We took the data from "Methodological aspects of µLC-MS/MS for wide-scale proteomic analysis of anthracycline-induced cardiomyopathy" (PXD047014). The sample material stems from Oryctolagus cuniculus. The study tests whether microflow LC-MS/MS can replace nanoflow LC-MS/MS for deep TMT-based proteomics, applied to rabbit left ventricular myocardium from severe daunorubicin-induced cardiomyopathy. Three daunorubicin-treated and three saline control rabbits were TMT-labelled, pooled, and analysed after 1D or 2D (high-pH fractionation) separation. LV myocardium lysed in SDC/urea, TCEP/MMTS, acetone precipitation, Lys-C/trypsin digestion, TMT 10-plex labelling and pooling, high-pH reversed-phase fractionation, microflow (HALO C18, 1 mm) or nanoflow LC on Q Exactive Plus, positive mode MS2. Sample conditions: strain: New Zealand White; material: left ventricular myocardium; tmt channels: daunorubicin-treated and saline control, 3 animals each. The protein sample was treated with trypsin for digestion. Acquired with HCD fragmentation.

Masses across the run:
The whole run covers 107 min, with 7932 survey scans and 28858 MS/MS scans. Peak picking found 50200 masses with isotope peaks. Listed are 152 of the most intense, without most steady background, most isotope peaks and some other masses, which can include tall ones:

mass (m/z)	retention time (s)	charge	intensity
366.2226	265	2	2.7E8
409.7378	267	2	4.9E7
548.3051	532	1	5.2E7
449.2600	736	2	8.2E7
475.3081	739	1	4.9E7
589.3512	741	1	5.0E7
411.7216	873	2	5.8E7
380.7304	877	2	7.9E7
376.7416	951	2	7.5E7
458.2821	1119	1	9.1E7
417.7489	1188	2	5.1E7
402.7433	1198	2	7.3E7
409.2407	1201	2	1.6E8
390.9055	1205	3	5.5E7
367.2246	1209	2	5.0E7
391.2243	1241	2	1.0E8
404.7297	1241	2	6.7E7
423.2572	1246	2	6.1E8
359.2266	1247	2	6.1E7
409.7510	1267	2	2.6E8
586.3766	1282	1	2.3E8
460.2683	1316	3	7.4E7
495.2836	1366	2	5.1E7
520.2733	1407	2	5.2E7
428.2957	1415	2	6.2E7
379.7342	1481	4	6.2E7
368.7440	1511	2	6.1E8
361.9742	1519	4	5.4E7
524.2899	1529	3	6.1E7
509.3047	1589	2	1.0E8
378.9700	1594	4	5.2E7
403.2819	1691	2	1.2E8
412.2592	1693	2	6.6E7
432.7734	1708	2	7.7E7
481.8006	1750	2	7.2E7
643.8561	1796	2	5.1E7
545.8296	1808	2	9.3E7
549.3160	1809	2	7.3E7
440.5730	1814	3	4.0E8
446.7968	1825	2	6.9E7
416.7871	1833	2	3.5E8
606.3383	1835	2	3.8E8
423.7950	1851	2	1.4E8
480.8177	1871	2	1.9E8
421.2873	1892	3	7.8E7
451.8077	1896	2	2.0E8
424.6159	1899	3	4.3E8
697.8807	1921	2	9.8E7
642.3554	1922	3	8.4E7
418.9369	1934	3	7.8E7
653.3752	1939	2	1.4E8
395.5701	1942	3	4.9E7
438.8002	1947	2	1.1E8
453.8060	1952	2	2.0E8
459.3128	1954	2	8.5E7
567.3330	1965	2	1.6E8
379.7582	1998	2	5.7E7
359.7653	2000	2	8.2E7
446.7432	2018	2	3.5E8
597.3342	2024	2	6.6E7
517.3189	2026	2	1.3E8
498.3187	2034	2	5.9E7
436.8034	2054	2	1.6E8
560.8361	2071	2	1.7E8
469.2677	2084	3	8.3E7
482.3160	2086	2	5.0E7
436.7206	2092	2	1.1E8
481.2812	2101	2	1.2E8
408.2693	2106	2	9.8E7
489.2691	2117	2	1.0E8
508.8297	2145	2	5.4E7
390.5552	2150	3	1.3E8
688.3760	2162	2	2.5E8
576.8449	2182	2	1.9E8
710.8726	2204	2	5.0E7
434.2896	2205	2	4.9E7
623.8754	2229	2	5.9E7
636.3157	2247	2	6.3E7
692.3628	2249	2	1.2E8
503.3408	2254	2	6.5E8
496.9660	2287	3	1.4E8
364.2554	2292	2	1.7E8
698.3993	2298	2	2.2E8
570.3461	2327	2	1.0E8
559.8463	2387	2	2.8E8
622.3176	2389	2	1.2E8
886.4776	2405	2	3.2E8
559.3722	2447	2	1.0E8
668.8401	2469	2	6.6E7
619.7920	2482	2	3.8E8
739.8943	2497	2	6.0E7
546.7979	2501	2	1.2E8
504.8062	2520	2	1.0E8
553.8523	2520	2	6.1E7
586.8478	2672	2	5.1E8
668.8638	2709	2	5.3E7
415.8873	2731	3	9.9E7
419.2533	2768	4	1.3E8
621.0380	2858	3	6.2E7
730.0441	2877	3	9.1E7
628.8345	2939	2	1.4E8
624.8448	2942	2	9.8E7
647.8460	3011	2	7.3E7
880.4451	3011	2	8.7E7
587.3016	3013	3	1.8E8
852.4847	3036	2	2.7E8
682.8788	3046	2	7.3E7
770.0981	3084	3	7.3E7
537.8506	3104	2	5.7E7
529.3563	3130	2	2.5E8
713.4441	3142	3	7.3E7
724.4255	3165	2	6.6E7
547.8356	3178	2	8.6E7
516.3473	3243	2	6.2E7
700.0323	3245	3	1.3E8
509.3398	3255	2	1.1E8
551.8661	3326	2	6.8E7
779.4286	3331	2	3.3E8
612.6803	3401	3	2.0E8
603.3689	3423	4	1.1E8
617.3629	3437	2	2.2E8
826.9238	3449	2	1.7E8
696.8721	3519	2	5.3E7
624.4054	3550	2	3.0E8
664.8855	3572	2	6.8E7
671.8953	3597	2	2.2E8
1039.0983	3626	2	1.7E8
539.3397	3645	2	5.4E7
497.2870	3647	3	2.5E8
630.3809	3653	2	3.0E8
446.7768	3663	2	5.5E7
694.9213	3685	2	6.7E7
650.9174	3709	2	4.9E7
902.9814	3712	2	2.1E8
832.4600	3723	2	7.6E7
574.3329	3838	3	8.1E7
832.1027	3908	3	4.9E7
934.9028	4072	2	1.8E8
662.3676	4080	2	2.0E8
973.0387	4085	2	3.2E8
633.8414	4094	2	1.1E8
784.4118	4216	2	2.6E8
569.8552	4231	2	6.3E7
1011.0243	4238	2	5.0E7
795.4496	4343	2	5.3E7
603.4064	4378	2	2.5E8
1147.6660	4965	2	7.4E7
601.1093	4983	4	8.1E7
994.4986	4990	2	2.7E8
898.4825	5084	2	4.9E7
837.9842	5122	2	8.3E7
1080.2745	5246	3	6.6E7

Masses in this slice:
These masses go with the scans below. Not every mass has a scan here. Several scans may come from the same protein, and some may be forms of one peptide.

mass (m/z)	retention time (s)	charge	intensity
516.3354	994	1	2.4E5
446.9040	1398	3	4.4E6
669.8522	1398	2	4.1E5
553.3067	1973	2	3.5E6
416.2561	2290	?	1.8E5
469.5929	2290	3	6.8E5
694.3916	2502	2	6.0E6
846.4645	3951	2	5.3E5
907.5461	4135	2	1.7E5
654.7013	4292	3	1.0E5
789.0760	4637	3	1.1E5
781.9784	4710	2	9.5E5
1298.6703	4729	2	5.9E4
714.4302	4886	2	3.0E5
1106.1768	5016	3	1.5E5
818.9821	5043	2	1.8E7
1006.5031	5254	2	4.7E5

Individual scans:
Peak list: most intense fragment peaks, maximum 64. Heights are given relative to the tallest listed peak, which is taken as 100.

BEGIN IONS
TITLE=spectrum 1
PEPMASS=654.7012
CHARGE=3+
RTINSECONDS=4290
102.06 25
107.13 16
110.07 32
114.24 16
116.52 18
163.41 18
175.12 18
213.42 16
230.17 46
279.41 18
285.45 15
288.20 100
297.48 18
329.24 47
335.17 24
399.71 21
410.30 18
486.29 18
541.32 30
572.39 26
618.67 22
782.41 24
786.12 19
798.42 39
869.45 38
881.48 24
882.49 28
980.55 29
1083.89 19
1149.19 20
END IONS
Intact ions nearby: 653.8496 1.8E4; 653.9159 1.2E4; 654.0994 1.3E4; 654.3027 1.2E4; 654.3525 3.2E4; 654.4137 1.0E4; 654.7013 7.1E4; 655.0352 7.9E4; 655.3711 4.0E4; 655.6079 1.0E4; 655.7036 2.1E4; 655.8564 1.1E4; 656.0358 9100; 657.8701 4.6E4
Annotation:
102.06,immonium E
110.07,immonium H
175.12,y1
230.17,tag ion
288.20,y2
329.24,b1
335.17,y5²⁺
541.32,b3
782.41,y6
798.42,b5
869.45,b6
881.48,y7
980.55,y8
Sequence: [TMT6plex]-VPDQEALVVLHEN[Deamidated]IR - high
From: Medium-chain acyl-CoA ligase ACSF2, mitochondrial (ACSF2, G1SI37)

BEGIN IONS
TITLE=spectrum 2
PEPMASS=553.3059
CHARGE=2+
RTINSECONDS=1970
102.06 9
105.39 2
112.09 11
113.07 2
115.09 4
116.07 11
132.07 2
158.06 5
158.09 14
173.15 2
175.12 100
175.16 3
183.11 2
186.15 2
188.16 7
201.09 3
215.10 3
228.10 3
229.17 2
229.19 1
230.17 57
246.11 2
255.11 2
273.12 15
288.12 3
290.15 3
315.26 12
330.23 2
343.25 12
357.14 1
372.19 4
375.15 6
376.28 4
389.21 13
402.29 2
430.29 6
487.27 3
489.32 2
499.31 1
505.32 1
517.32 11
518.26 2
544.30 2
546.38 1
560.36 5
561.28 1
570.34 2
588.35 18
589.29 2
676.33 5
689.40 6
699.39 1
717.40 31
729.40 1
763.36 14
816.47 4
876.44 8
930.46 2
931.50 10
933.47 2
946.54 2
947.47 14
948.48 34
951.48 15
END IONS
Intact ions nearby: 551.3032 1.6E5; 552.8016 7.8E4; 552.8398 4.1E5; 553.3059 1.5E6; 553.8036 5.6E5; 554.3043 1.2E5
Annotation:
102.06,immonium E
112.09,immonium R-NH3
158.09,y1-NH3
175.12,y1
201.09,AE internal
215.10,VD internal
228.10,SSA-H2O internal
230.17,tag ion
246.11,SSA internal
273.12,y2-NH3
288.12,SAE internal
290.15,y2
315.26,a1
343.25,b1
372.19,y3-NH3
375.15,SSAE internal
389.21,y3
402.29,a2
430.29,b2
489.32,a3
499.31,b3-H2O
517.32,b3
518.26,y4
544.30,precursor-H2O²⁺
560.36,a4
570.34,b4-H2O
588.35,b4
589.29,y5
676.33,y6
689.40,a5
699.39,b5-H2O
717.40,b5
763.36,y7
816.47,b6
931.50,b7
Sequence: [TMT6plex]-LSSAEVDR - high
From: Medium-chain acyl-CoA ligase ACSF2, mitochondrial (ACSF2, G1SI37)

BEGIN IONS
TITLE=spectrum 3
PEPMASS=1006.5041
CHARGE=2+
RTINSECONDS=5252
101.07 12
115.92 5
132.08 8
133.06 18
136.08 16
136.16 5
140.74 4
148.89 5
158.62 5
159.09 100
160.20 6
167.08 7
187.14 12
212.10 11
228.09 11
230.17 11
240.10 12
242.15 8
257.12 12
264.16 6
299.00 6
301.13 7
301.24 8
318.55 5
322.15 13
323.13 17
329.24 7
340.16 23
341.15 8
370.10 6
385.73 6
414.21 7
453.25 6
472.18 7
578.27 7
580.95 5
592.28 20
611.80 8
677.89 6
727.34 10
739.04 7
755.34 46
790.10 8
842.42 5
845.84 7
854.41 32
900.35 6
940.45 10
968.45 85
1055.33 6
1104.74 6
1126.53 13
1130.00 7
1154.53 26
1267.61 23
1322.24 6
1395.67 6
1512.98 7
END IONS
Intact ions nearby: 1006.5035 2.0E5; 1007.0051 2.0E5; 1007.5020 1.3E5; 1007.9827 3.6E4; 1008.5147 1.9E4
Annotation:
101.07,immonium Q
133.06,y1
136.08,immonium Y
159.09,immonium W
230.17,tag ion
242.15,IQ internal
257.12,y3-H2O
301.13,NW internal
301.24,a1
329.24,b1
414.21,NWI internal
592.28,b3
727.34,a4
755.34,b4
854.41,b5
940.45,a6
968.45,b6
1126.53,a7
1154.53,b7
1267.61,b8
1395.67,b9
Sequence: [TMT6plex]-VC[Methylthio]NYVNWIQQTIAAN - high
From: Trypsin (P00761, Sus scrofa), a common contaminant

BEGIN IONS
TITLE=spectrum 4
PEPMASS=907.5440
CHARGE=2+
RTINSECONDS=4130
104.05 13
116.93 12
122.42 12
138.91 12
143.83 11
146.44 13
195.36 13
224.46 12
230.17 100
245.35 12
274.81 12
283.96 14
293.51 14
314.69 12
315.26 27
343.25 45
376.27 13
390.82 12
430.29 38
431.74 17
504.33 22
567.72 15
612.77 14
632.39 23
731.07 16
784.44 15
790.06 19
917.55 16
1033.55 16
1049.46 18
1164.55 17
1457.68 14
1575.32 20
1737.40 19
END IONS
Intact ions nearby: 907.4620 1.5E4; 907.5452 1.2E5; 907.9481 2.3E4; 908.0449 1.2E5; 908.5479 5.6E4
Annotation:
230.17,tag ion
315.26,a1
343.25,b1
376.27,y1
430.29,b2
504.33,y2
632.39,y3
784.44,b5
917.55,y6
Sequence: [TMT6plex]-LSPQELTALQQK[TMT6plex] - high
From: Actin cross-linking family 7 (MACF1, A0A5F9DUI0)

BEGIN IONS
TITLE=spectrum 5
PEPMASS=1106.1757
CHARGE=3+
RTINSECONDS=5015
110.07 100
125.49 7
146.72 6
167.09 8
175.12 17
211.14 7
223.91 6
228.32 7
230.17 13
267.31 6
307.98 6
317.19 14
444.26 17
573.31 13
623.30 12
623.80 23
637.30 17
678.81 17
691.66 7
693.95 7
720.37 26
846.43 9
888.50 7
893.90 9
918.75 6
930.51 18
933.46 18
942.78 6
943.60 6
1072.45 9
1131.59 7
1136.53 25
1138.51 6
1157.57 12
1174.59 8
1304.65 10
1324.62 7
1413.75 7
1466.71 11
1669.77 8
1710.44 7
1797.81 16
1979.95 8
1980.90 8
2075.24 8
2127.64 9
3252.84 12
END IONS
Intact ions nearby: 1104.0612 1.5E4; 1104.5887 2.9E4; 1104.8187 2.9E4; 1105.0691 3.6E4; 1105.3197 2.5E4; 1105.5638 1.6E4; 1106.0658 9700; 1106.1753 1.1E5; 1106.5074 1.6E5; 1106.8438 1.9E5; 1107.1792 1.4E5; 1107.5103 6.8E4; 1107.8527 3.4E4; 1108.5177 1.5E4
Annotation:
110.07,immonium H
175.12,y1
211.14,PL internal
230.17,tag ion
317.19,y3
444.26,b2
573.31,b3
637.30,b9²⁺
720.37,b4
846.43,y8
930.51,b6
933.46,y9
1136.53,b8
1157.57,y11-NH3
1174.59,y11
1466.71,y13
1797.81,y16
Sequence: [TMT6plex]-VDEFPLC[Methylthio]GHM[Oxidation]VSDEYEQLSSEALEAAR - high
From: Large ribosomal subunit protein uL16 (RPL10, B7NZQ2)

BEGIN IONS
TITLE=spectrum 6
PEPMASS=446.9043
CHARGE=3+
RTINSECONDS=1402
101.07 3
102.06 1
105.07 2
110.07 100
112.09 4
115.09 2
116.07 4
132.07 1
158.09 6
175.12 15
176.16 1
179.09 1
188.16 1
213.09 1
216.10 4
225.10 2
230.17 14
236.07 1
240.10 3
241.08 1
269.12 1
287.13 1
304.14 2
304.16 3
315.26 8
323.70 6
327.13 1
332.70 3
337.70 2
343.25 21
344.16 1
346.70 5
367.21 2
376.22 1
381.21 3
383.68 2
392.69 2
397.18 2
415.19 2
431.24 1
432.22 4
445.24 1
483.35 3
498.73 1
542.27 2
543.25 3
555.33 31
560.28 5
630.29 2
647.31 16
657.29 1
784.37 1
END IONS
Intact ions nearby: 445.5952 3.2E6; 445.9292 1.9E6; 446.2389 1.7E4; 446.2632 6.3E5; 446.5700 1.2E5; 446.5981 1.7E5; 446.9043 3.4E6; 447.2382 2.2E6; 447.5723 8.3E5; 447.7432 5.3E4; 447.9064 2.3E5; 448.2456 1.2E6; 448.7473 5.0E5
Annotation:
101.07,immonium Q
102.06,immonium E
110.07,immonium H
112.09,immonium R-NH3
158.09,y1-NH3
175.12,y1
213.09,PD internal
216.10,SQ internal
225.10,HS internal
230.17,tag ion
287.13,y2-NH3
304.16,y2
315.26,a1
337.70,b4-H2O²⁺
343.25,b1
344.16,SQQ internal
346.70,b4²⁺
381.21,b5-H2O²⁺
383.68,y6-H2O²⁺
392.69,y6²⁺
415.19,y3-NH3
432.22,y3
445.24,b6-H2O²⁺
498.73,y8²⁺
542.27,y4-H2O
543.25,y4-NH3
555.33,b3
560.28,y4
630.29,y5-NH3
647.31,y5
784.37,y6
Sequence: [TMT6plex]-LPDHSQQER - high
From: NADH dehydrogenase [ubiquinone] 1 beta subcomplex subunit 8, mitochondrial (NDUFB8, G1SEH7)

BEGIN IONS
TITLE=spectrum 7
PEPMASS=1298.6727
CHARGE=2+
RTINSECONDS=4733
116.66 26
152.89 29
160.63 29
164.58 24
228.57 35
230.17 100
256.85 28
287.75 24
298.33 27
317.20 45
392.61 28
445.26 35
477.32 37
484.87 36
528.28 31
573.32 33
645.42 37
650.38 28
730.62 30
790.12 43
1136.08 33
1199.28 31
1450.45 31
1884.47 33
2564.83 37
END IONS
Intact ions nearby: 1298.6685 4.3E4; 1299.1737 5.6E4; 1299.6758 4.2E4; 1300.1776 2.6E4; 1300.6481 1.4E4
Annotation:
230.17,tag ion
317.20,b1
445.26,b2
477.32,y2
573.32,b3
Sequence: [TMT6plex]-SQQYEQAADAELAWVAETK[TMT6plex] - very low
From: Actin cross-linking family 7 (MACF1, A0A5F9DUI0), if the peptide is right

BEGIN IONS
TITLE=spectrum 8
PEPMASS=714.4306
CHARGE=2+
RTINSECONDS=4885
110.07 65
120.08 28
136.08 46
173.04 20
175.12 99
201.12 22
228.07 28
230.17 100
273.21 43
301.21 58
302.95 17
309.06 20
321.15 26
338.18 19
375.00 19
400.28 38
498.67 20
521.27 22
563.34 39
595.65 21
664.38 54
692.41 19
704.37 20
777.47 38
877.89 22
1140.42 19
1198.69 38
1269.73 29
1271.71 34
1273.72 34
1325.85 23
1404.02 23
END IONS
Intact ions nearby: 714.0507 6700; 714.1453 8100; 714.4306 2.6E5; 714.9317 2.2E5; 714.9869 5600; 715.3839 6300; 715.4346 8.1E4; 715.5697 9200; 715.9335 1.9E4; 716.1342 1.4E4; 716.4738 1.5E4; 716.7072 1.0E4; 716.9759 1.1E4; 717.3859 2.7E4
Annotation:
136.08,immonium Y
175.12,y1
201.12,IS internal
230.17,tag ion
273.21,a1
301.21,b1
321.15,y2-NH3
338.18,y2
400.28,b2
521.27,y4-NH3
563.34,b3
664.38,b4
777.47,b5
Sequence: [TMT6plex]-AVYTLISLYR - high
From: Diablo IAP-binding mitochondrial protein (DIABLO, G1TZ19)

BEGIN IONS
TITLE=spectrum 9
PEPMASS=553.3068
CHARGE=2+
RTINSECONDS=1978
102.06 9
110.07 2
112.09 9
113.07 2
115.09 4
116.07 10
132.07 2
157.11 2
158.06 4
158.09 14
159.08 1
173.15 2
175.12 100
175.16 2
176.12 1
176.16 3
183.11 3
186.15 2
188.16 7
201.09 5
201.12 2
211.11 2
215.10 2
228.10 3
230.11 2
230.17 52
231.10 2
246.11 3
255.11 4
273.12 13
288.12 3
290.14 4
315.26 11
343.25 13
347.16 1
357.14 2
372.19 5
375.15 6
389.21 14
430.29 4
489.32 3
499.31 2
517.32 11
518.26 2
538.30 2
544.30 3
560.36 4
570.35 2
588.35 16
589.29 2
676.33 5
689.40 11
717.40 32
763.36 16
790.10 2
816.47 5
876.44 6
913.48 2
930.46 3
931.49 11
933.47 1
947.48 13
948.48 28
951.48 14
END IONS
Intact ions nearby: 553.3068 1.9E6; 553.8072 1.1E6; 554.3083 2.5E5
Same precursor as scan 2 and at about the same time. The peaks in common include that scan's b7, y1, y2, y3, y4, y5, y6 and y7.
Annotation:
102.06,immonium E
112.09,immonium R-NH3
157.11,y1-H2O
158.09,y1-NH3
159.08,SA internal
175.12,y1
201.09,AE internal
215.10,VD internal
228.10,SSA-H2O internal
230.17,tag ion
246.11,SSA internal
273.12,y2-NH3
288.12,SAE internal
290.14,y2
315.26,a1
343.25,b1
372.19,y3-NH3
375.15,SSAE internal
389.21,y3
430.29,b2
489.32,a3
499.31,b3-H2O
517.32,b3
518.26,y4
544.30,precursor-H2O²⁺
560.36,a4
570.35,b4-H2O
588.35,b4
589.29,y5
676.33,y6
689.40,a5
717.40,b5
763.36,y7
816.47,b6
913.48,b7-H2O
931.49,b7
Sequence: [TMT6plex]-LSSAEVDR - high
From: Medium-chain acyl-CoA ligase ACSF2, mitochondrial (ACSF2, G1SI37)

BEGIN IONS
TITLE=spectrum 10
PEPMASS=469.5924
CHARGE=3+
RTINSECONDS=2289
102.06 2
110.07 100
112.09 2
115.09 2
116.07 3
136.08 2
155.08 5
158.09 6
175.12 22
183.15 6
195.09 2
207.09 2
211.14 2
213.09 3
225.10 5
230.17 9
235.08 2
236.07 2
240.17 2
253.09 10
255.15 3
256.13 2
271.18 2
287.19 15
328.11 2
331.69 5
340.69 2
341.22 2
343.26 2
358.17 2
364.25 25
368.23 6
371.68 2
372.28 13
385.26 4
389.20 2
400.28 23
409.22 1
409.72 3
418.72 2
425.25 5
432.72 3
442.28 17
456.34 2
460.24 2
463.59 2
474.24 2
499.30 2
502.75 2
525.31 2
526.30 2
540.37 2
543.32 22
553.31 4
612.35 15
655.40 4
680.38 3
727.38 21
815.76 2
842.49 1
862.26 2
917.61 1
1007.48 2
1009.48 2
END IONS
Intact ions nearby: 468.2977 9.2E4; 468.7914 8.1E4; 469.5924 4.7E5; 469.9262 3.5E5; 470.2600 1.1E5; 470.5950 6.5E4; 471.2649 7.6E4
Annotation:
110.07,immonium H
112.09,immonium R-NH3
155.08,GP internal
158.09,y1-NH3
175.12,y1
183.15,LP-CO internal
211.14,LP internal
213.09,PD internal
225.10,DH-CO internal
230.17,tag ion
253.09,DH internal
256.13,TGP internal
271.18,y2-NH3
287.19,b1
328.11,PDD internal
331.69,y6-H2O²⁺
340.69,y6²⁺
368.23,y3-NH3
372.28,a2
385.26,y3
389.20,y7-H2O²⁺
400.28,b2
425.25,y4-NH3
432.72,b6²⁺
442.28,y4
463.59,precursor-H2O³⁺
474.24,b7-H2O²⁺
502.75,b8-H2O²⁺
525.31,y5-H2O
526.30,y5-NH3
543.32,y5
612.35,b4
680.38,y6
727.38,b5
1007.48,y9
Sequence: [TMT6plex]-GLPDDHTGPIR - high
From: Alanyl-tRNA editing protein Aarsd1 (AARSD1, G1TF82)

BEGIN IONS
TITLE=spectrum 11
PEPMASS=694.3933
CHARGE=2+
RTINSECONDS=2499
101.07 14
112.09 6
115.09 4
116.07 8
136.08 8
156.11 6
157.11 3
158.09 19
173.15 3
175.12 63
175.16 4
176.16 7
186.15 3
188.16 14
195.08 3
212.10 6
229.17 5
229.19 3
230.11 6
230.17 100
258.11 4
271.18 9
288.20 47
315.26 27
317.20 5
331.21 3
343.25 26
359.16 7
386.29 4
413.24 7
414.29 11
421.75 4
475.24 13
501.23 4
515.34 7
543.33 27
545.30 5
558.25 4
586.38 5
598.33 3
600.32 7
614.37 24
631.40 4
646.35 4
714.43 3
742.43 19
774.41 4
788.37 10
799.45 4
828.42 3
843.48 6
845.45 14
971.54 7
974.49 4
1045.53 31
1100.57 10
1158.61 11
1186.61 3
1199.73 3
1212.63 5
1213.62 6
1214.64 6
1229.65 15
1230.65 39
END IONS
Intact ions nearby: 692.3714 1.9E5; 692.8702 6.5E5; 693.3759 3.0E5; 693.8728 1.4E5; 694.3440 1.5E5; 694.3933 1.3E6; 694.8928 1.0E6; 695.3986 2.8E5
Annotation:
101.07,immonium Q
112.09,immonium R-NH3
157.11,y1-H2O
158.09,y1-NH3
175.12,y1
212.10,QT-H2O internal
230.11,QT internal
230.17,tag ion
258.11,QE internal
271.18,y2-NH3
288.20,y2
315.26,a1
343.25,b1
359.16,TQE internal
386.29,a2
414.29,b2
515.34,a3
543.33,b3
545.30,y4
586.38,a4
614.37,b4
646.35,y5
714.43,a5
742.43,b5
774.41,y6
828.42,y7-NH3
843.48,b6
845.45,y7
971.54,b7
974.49,y8
1045.53,y9
1100.57,b8
Sequence: [TMT6plex]-LAEAQTQELR - high
From: Diablo IAP-binding mitochondrial protein (DIABLO, G1TZ19)

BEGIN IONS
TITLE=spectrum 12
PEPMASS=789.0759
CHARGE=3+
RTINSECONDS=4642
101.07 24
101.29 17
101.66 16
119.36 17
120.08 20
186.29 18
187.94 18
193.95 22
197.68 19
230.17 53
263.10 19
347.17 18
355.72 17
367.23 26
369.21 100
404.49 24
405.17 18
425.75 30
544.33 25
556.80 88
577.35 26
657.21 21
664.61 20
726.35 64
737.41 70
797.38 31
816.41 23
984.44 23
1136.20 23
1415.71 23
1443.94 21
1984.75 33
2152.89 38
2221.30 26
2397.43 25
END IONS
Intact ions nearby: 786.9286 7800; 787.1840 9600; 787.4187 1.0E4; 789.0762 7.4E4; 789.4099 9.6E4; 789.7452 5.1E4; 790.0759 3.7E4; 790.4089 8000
Annotation:
101.07,immonium Q
120.08,immonium F
230.17,tag ion
263.10,FD internal
367.23,b1
369.21,b4²⁺
425.75,b5²⁺
556.80,b7²⁺
577.35,y3
726.35,y4
737.41,b4
797.38,y5
Sequence: [TMT6plex]-HQLEIFDALGSQAC[Methylthio]SNK[TMT6plex] - fairly high
From: Actin cross-linking family 7 (MACF1, A0A5F9DUI0)

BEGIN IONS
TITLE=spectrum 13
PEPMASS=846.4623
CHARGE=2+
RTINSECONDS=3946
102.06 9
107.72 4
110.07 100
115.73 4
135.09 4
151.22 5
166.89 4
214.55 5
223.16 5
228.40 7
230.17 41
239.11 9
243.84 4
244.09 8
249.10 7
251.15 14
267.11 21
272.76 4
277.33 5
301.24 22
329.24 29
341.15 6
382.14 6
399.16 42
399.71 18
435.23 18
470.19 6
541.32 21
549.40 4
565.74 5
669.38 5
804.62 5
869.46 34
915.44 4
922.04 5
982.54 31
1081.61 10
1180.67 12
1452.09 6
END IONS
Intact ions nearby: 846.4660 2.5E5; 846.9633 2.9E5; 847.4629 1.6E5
Compared with scan 1, the neutral mass is about 270.17 Da lighter. The peaks in common include scan 1's b1, b3 and b6.
Annotation:
102.06,immonium E
110.07,immonium H
223.16,LH-CO internal
230.17,tag ion
239.11,HE-CO internal
244.09,y2-H2O
249.10,HE-H2O internal
251.15,LH internal
267.11,HE internal
301.24,a1
329.24,b1
341.15,PDQ internal
382.14,y3-NH3
399.16,y3
470.19,PDQE internal
541.32,b3
669.38,b4
869.46,b6
982.54,b7
1081.61,b8
1180.67,b9
Sequence: [TMT6plex]-VPDQEALVVLHEN - high
From: Medium-chain acyl-CoA ligase ACSF2, mitochondrial (ACSF2, G1SI37)

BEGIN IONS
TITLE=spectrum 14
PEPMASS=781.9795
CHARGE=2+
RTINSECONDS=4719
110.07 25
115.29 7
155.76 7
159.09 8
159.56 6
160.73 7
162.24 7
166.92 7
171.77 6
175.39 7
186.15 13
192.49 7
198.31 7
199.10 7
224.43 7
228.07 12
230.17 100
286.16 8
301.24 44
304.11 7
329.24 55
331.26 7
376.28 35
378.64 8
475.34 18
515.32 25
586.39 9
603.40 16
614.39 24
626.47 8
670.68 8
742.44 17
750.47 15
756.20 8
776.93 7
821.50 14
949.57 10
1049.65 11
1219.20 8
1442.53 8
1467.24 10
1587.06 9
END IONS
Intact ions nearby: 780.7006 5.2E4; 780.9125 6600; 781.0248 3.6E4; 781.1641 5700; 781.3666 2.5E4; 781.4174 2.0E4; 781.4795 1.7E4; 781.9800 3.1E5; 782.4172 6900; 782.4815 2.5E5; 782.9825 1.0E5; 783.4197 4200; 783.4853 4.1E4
Annotation:
159.09,immonium W
230.17,tag ion
286.16,WV internal
301.24,a1
329.24,b1
376.28,y1
475.34,y2
515.32,b2
586.39,a3
603.40,y3
614.39,b3
742.44,b4
750.47,y4
821.50,y5
949.57,y6
Sequence: [TMT6plex]-VWVQAFQVK[TMT6plex] - high
From: Lysosome-associated membrane glycoprotein 1 (LAMP1, G1TRZ2)

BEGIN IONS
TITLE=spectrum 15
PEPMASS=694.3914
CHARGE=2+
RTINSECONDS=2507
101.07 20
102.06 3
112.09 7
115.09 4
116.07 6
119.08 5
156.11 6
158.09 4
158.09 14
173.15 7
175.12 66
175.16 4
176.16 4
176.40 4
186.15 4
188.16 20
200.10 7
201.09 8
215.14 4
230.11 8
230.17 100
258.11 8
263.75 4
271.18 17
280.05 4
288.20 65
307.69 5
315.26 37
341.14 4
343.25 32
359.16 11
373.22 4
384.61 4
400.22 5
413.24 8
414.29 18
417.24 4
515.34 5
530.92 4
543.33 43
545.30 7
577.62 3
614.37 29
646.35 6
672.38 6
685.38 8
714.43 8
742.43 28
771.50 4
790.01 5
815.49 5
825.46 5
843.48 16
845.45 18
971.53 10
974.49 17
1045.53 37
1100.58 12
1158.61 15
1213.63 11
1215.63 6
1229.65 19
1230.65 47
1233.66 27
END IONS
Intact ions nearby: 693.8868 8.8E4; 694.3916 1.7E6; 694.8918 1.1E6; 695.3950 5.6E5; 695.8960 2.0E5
The same precursor as scan 11 and at about the same time. Recurring here: scan 11's b8, y1, y2, y4, y5, y7, y8 and y9.
Annotation:
101.07,immonium Q
102.06,immonium E
112.09,immonium R-NH3
158.09,y1-NH3
175.12,y1
200.10,AQ internal
201.09,AE internal
230.11,QT internal
230.17,tag ion
258.11,QE internal
271.18,y2-NH3
288.20,y2
315.26,a1
341.14,TQE-H2O internal
343.25,b1
359.16,TQE internal
400.22,y3-NH3
414.29,b2
417.24,y3
515.34,a3
543.33,b3
545.30,y4
614.37,b4
646.35,y5
685.38,precursor-H2O²⁺
714.43,a5
742.43,b5
825.46,b6-H2O
843.48,b6
845.45,y7
971.53,b7
974.49,y8
1045.53,y9
1100.58,b8
Sequence: [TMT6plex]-LAEAQTQELR - high
From: Diablo IAP-binding mitochondrial protein (DIABLO, G1TZ19)

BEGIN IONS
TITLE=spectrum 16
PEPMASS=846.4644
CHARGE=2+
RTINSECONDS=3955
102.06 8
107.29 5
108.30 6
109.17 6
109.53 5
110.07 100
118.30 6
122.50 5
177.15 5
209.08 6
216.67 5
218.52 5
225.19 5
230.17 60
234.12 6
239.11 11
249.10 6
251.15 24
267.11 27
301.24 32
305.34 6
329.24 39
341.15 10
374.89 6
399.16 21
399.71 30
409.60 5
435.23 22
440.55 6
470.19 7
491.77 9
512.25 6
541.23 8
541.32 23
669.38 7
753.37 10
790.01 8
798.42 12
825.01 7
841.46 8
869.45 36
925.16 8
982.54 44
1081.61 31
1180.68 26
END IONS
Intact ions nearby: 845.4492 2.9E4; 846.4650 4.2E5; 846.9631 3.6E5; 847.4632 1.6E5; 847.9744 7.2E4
Same precursor as scan 13 and at about the same time. Shared peaks include scan 13's b1, b3, b4, b6, b7, b8, b9 and y3.
Annotation:
102.06,immonium E
110.07,immonium H
230.17,tag ion
239.11,HE-CO internal
249.10,HE-H2O internal
251.15,LH internal
267.11,HE internal
301.24,a1
329.24,b1
341.15,PDQ internal
399.16,y3
470.19,PDQE internal
512.25,y4
541.23,PDQEA internal
541.32,b3
669.38,b4
798.42,b5
841.46,a6
869.45,b6
982.54,b7
1081.61,b8
1180.68,b9
Sequence: [TMT6plex]-VPDQEALVVLHEN - high
From: Medium-chain acyl-CoA ligase ACSF2, mitochondrial (ACSF2, G1SI37)

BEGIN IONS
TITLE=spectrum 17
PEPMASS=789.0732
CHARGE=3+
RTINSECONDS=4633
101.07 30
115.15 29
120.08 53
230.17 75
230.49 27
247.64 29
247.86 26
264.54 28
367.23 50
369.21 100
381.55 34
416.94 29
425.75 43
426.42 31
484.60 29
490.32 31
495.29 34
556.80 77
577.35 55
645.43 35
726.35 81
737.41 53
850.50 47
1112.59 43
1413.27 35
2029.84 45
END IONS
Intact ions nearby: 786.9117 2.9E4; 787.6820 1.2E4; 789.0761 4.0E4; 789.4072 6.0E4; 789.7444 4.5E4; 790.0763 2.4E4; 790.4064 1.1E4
Same precursor as scan 12 and at about the same time. Shared peaks include scan 12's b1, b4, b4²⁺, b5²⁺, b7²⁺, y3 and y4.
Annotation:
101.07,immonium Q
120.08,immonium F
230.17,tag ion
367.23,b1
369.21,b4²⁺
425.75,b5²⁺
490.32,y2
495.29,b2
556.80,b7²⁺
577.35,y3
726.35,y4
737.41,b4
850.50,b5
1112.59,b7
Sequence: [TMT6plex]-HQLEIFDALGSQAC[Methylthio]SNK[TMT6plex] - high
From: Actin cross-linking family 7 (MACF1, A0A5F9DUI0)

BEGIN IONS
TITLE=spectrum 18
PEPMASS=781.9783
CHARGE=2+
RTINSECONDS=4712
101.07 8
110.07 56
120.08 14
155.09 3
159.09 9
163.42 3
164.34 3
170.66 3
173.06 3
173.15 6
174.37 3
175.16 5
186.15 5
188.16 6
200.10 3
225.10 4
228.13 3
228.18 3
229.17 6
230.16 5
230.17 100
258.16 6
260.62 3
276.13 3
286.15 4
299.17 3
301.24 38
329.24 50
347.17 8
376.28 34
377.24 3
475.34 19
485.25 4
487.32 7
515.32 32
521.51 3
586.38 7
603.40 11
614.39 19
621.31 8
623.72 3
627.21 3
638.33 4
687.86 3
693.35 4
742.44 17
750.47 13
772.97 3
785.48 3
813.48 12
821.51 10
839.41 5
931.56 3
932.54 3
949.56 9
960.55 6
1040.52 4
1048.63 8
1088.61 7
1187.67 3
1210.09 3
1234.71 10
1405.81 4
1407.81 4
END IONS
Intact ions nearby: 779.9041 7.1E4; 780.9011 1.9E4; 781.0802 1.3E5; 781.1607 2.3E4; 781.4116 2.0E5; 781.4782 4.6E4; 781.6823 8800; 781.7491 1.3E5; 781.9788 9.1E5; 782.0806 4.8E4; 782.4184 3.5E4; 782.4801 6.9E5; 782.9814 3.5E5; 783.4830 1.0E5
Same precursor as scan 14 and at about the same time. Recurring here: that scan's b3, b4, y1, y2, y3, y4, y5 and y6.
Annotation:
101.07,immonium Q
120.08,immonium F
159.09,immonium W
200.10,QA internal
228.13,VQ internal
230.17,tag ion
258.16,WV-CO internal
276.13,FQ internal
286.15,WV internal
299.17,VQA internal
301.24,a1
329.24,b1
347.17,QAF internal
376.28,y1
475.34,y2
485.25,WVQA internal
487.32,a2
515.32,b2
603.40,y3
614.39,b3
742.44,b4
750.47,y4
772.97,precursor-H2O²⁺
813.48,b5
821.51,y5
932.54,y6-NH3
949.56,y6
960.55,b6
1048.63,y7
1088.61,b7
1187.67,b8
1234.71,y8
Sequence: [TMT6plex]-VWVQAFQVK[TMT6plex] - high
From: Lysosome-associated membrane glycoprotein 1 (LAMP1, G1TRZ2)

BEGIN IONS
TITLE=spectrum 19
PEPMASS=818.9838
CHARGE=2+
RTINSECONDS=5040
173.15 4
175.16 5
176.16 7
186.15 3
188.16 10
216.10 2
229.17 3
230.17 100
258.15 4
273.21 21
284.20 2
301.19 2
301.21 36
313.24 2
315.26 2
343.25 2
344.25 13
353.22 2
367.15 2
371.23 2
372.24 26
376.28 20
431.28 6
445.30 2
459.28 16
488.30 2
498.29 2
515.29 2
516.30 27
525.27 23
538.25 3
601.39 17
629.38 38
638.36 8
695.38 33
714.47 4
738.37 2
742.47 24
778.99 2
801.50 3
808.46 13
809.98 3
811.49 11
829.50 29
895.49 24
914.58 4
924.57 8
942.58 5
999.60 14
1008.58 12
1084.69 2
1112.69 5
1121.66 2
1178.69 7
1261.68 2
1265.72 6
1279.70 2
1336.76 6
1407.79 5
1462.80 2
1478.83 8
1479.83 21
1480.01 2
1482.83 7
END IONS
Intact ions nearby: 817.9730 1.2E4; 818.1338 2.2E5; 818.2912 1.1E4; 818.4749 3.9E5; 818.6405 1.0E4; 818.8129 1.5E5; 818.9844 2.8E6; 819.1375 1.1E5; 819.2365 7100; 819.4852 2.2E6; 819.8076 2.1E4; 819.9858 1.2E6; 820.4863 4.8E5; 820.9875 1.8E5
Annotation:
216.10,ASG internal
230.17,tag ion
258.15,SGL internal
273.21,a1
284.20,GLL internal
301.21,b1
344.25,a2
371.23,SGLL internal
372.24,b2
376.28,y1
431.28,a3
459.28,b3
488.30,a4
498.29,b4-H2O
516.30,b4
525.27,y2
601.39,a5
629.38,b5
638.36,y3
695.38,y4
714.47,a6
742.47,b6
801.50,a7
808.46,y5
809.98,precursor-H2O²⁺
811.49,b7-H2O
829.50,b7
895.49,y6
914.58,a8
924.57,b8-H2O
942.58,b8
999.60,b9
1008.58,y7
1084.69,a10
1112.69,b10
1121.66,y8
1178.69,y9
1261.68,b11
1265.72,y10
1336.76,y11
Sequence: [TMT6plex]-AASGLLSIGLC[Methylthio]K[TMT6plex] - high
From: Medium-chain acyl-CoA ligase ACSF2, mitochondrial (ACSF2, G1SI37)

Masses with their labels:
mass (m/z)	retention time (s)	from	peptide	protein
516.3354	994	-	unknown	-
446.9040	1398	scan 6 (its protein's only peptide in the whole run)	[TMT6plex]-LPDHSQQER	NDUFB8 (rests on one peptide)
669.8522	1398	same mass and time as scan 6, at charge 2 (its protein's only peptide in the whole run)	[TMT6plex]-LPDHSQQER	NDUFB8 (rests on one peptide)
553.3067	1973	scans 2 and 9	[TMT6plex]-LSSAEVDR	ACSF2
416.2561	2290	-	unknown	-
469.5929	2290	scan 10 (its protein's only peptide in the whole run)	[TMT6plex]-GLPDDHTGPIR	AARSD1 (rests on one peptide)
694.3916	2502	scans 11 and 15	[TMT6plex]-LAEAQTQELR	DIABLO
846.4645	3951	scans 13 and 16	[TMT6plex]-VPDQEALVVLHEN	ACSF2
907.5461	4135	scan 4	[TMT6plex]-LSPQELTALQQK[TMT6plex]	MACF1
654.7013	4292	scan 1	[TMT6plex]-VPDQEALVVLHEN[Deamidated]IR	ACSF2
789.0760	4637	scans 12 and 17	[TMT6plex]-HQLEIFDALGSQAC[Methylthio]SNK[TMT6plex]	MACF1
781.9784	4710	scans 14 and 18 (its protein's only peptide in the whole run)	[TMT6plex]-VWVQAFQVK[TMT6plex]	LAMP1 (rests on one peptide)
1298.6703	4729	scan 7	[TMT6plex]-SQQYEQAADAELAWVAETK[TMT6plex] (only a guess)	MACF1, if the peptide is right
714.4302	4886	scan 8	[TMT6plex]-AVYTLISLYR	DIABLO
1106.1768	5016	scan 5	[TMT6plex]-VDEFPLC[Methylthio]GHM[Oxidation]VSDEYEQLSSEALEAAR	RPL10
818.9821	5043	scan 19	[TMT6plex]-AASGLLSIGLC[Methylthio]K[TMT6plex]	ACSF2
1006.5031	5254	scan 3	[TMT6plex]-VC[Methylthio]NYVNWIQQTIAAN	Trypsin (P00761) of Sus scrofa, a contaminant

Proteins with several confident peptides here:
- Scans 1, 2, 9, 13, 16 and 19: 4 peptides of Medium-chain acyl-CoA ligase ACSF2, mitochondrial (ACSF2, G1SI37). These scans cover residues 42-49, 85-99 and 112-123 of its 615 residues.
- Scans 4, 12 and 17: 2 peptides of Actin cross-linking family 7 (MACF1, A0A5F9DUI0). These scans cover residues 3713-3724 and 5058-5074 of its 7577 residues. Scan 7 may belong here too.
- Scans 8, 11 and 15: 2 peptides of Diablo IAP-binding mitochondrial protein (DIABLO, G1TZ19). These scans cover residues 137-146 and 239-248 of its 272 residues.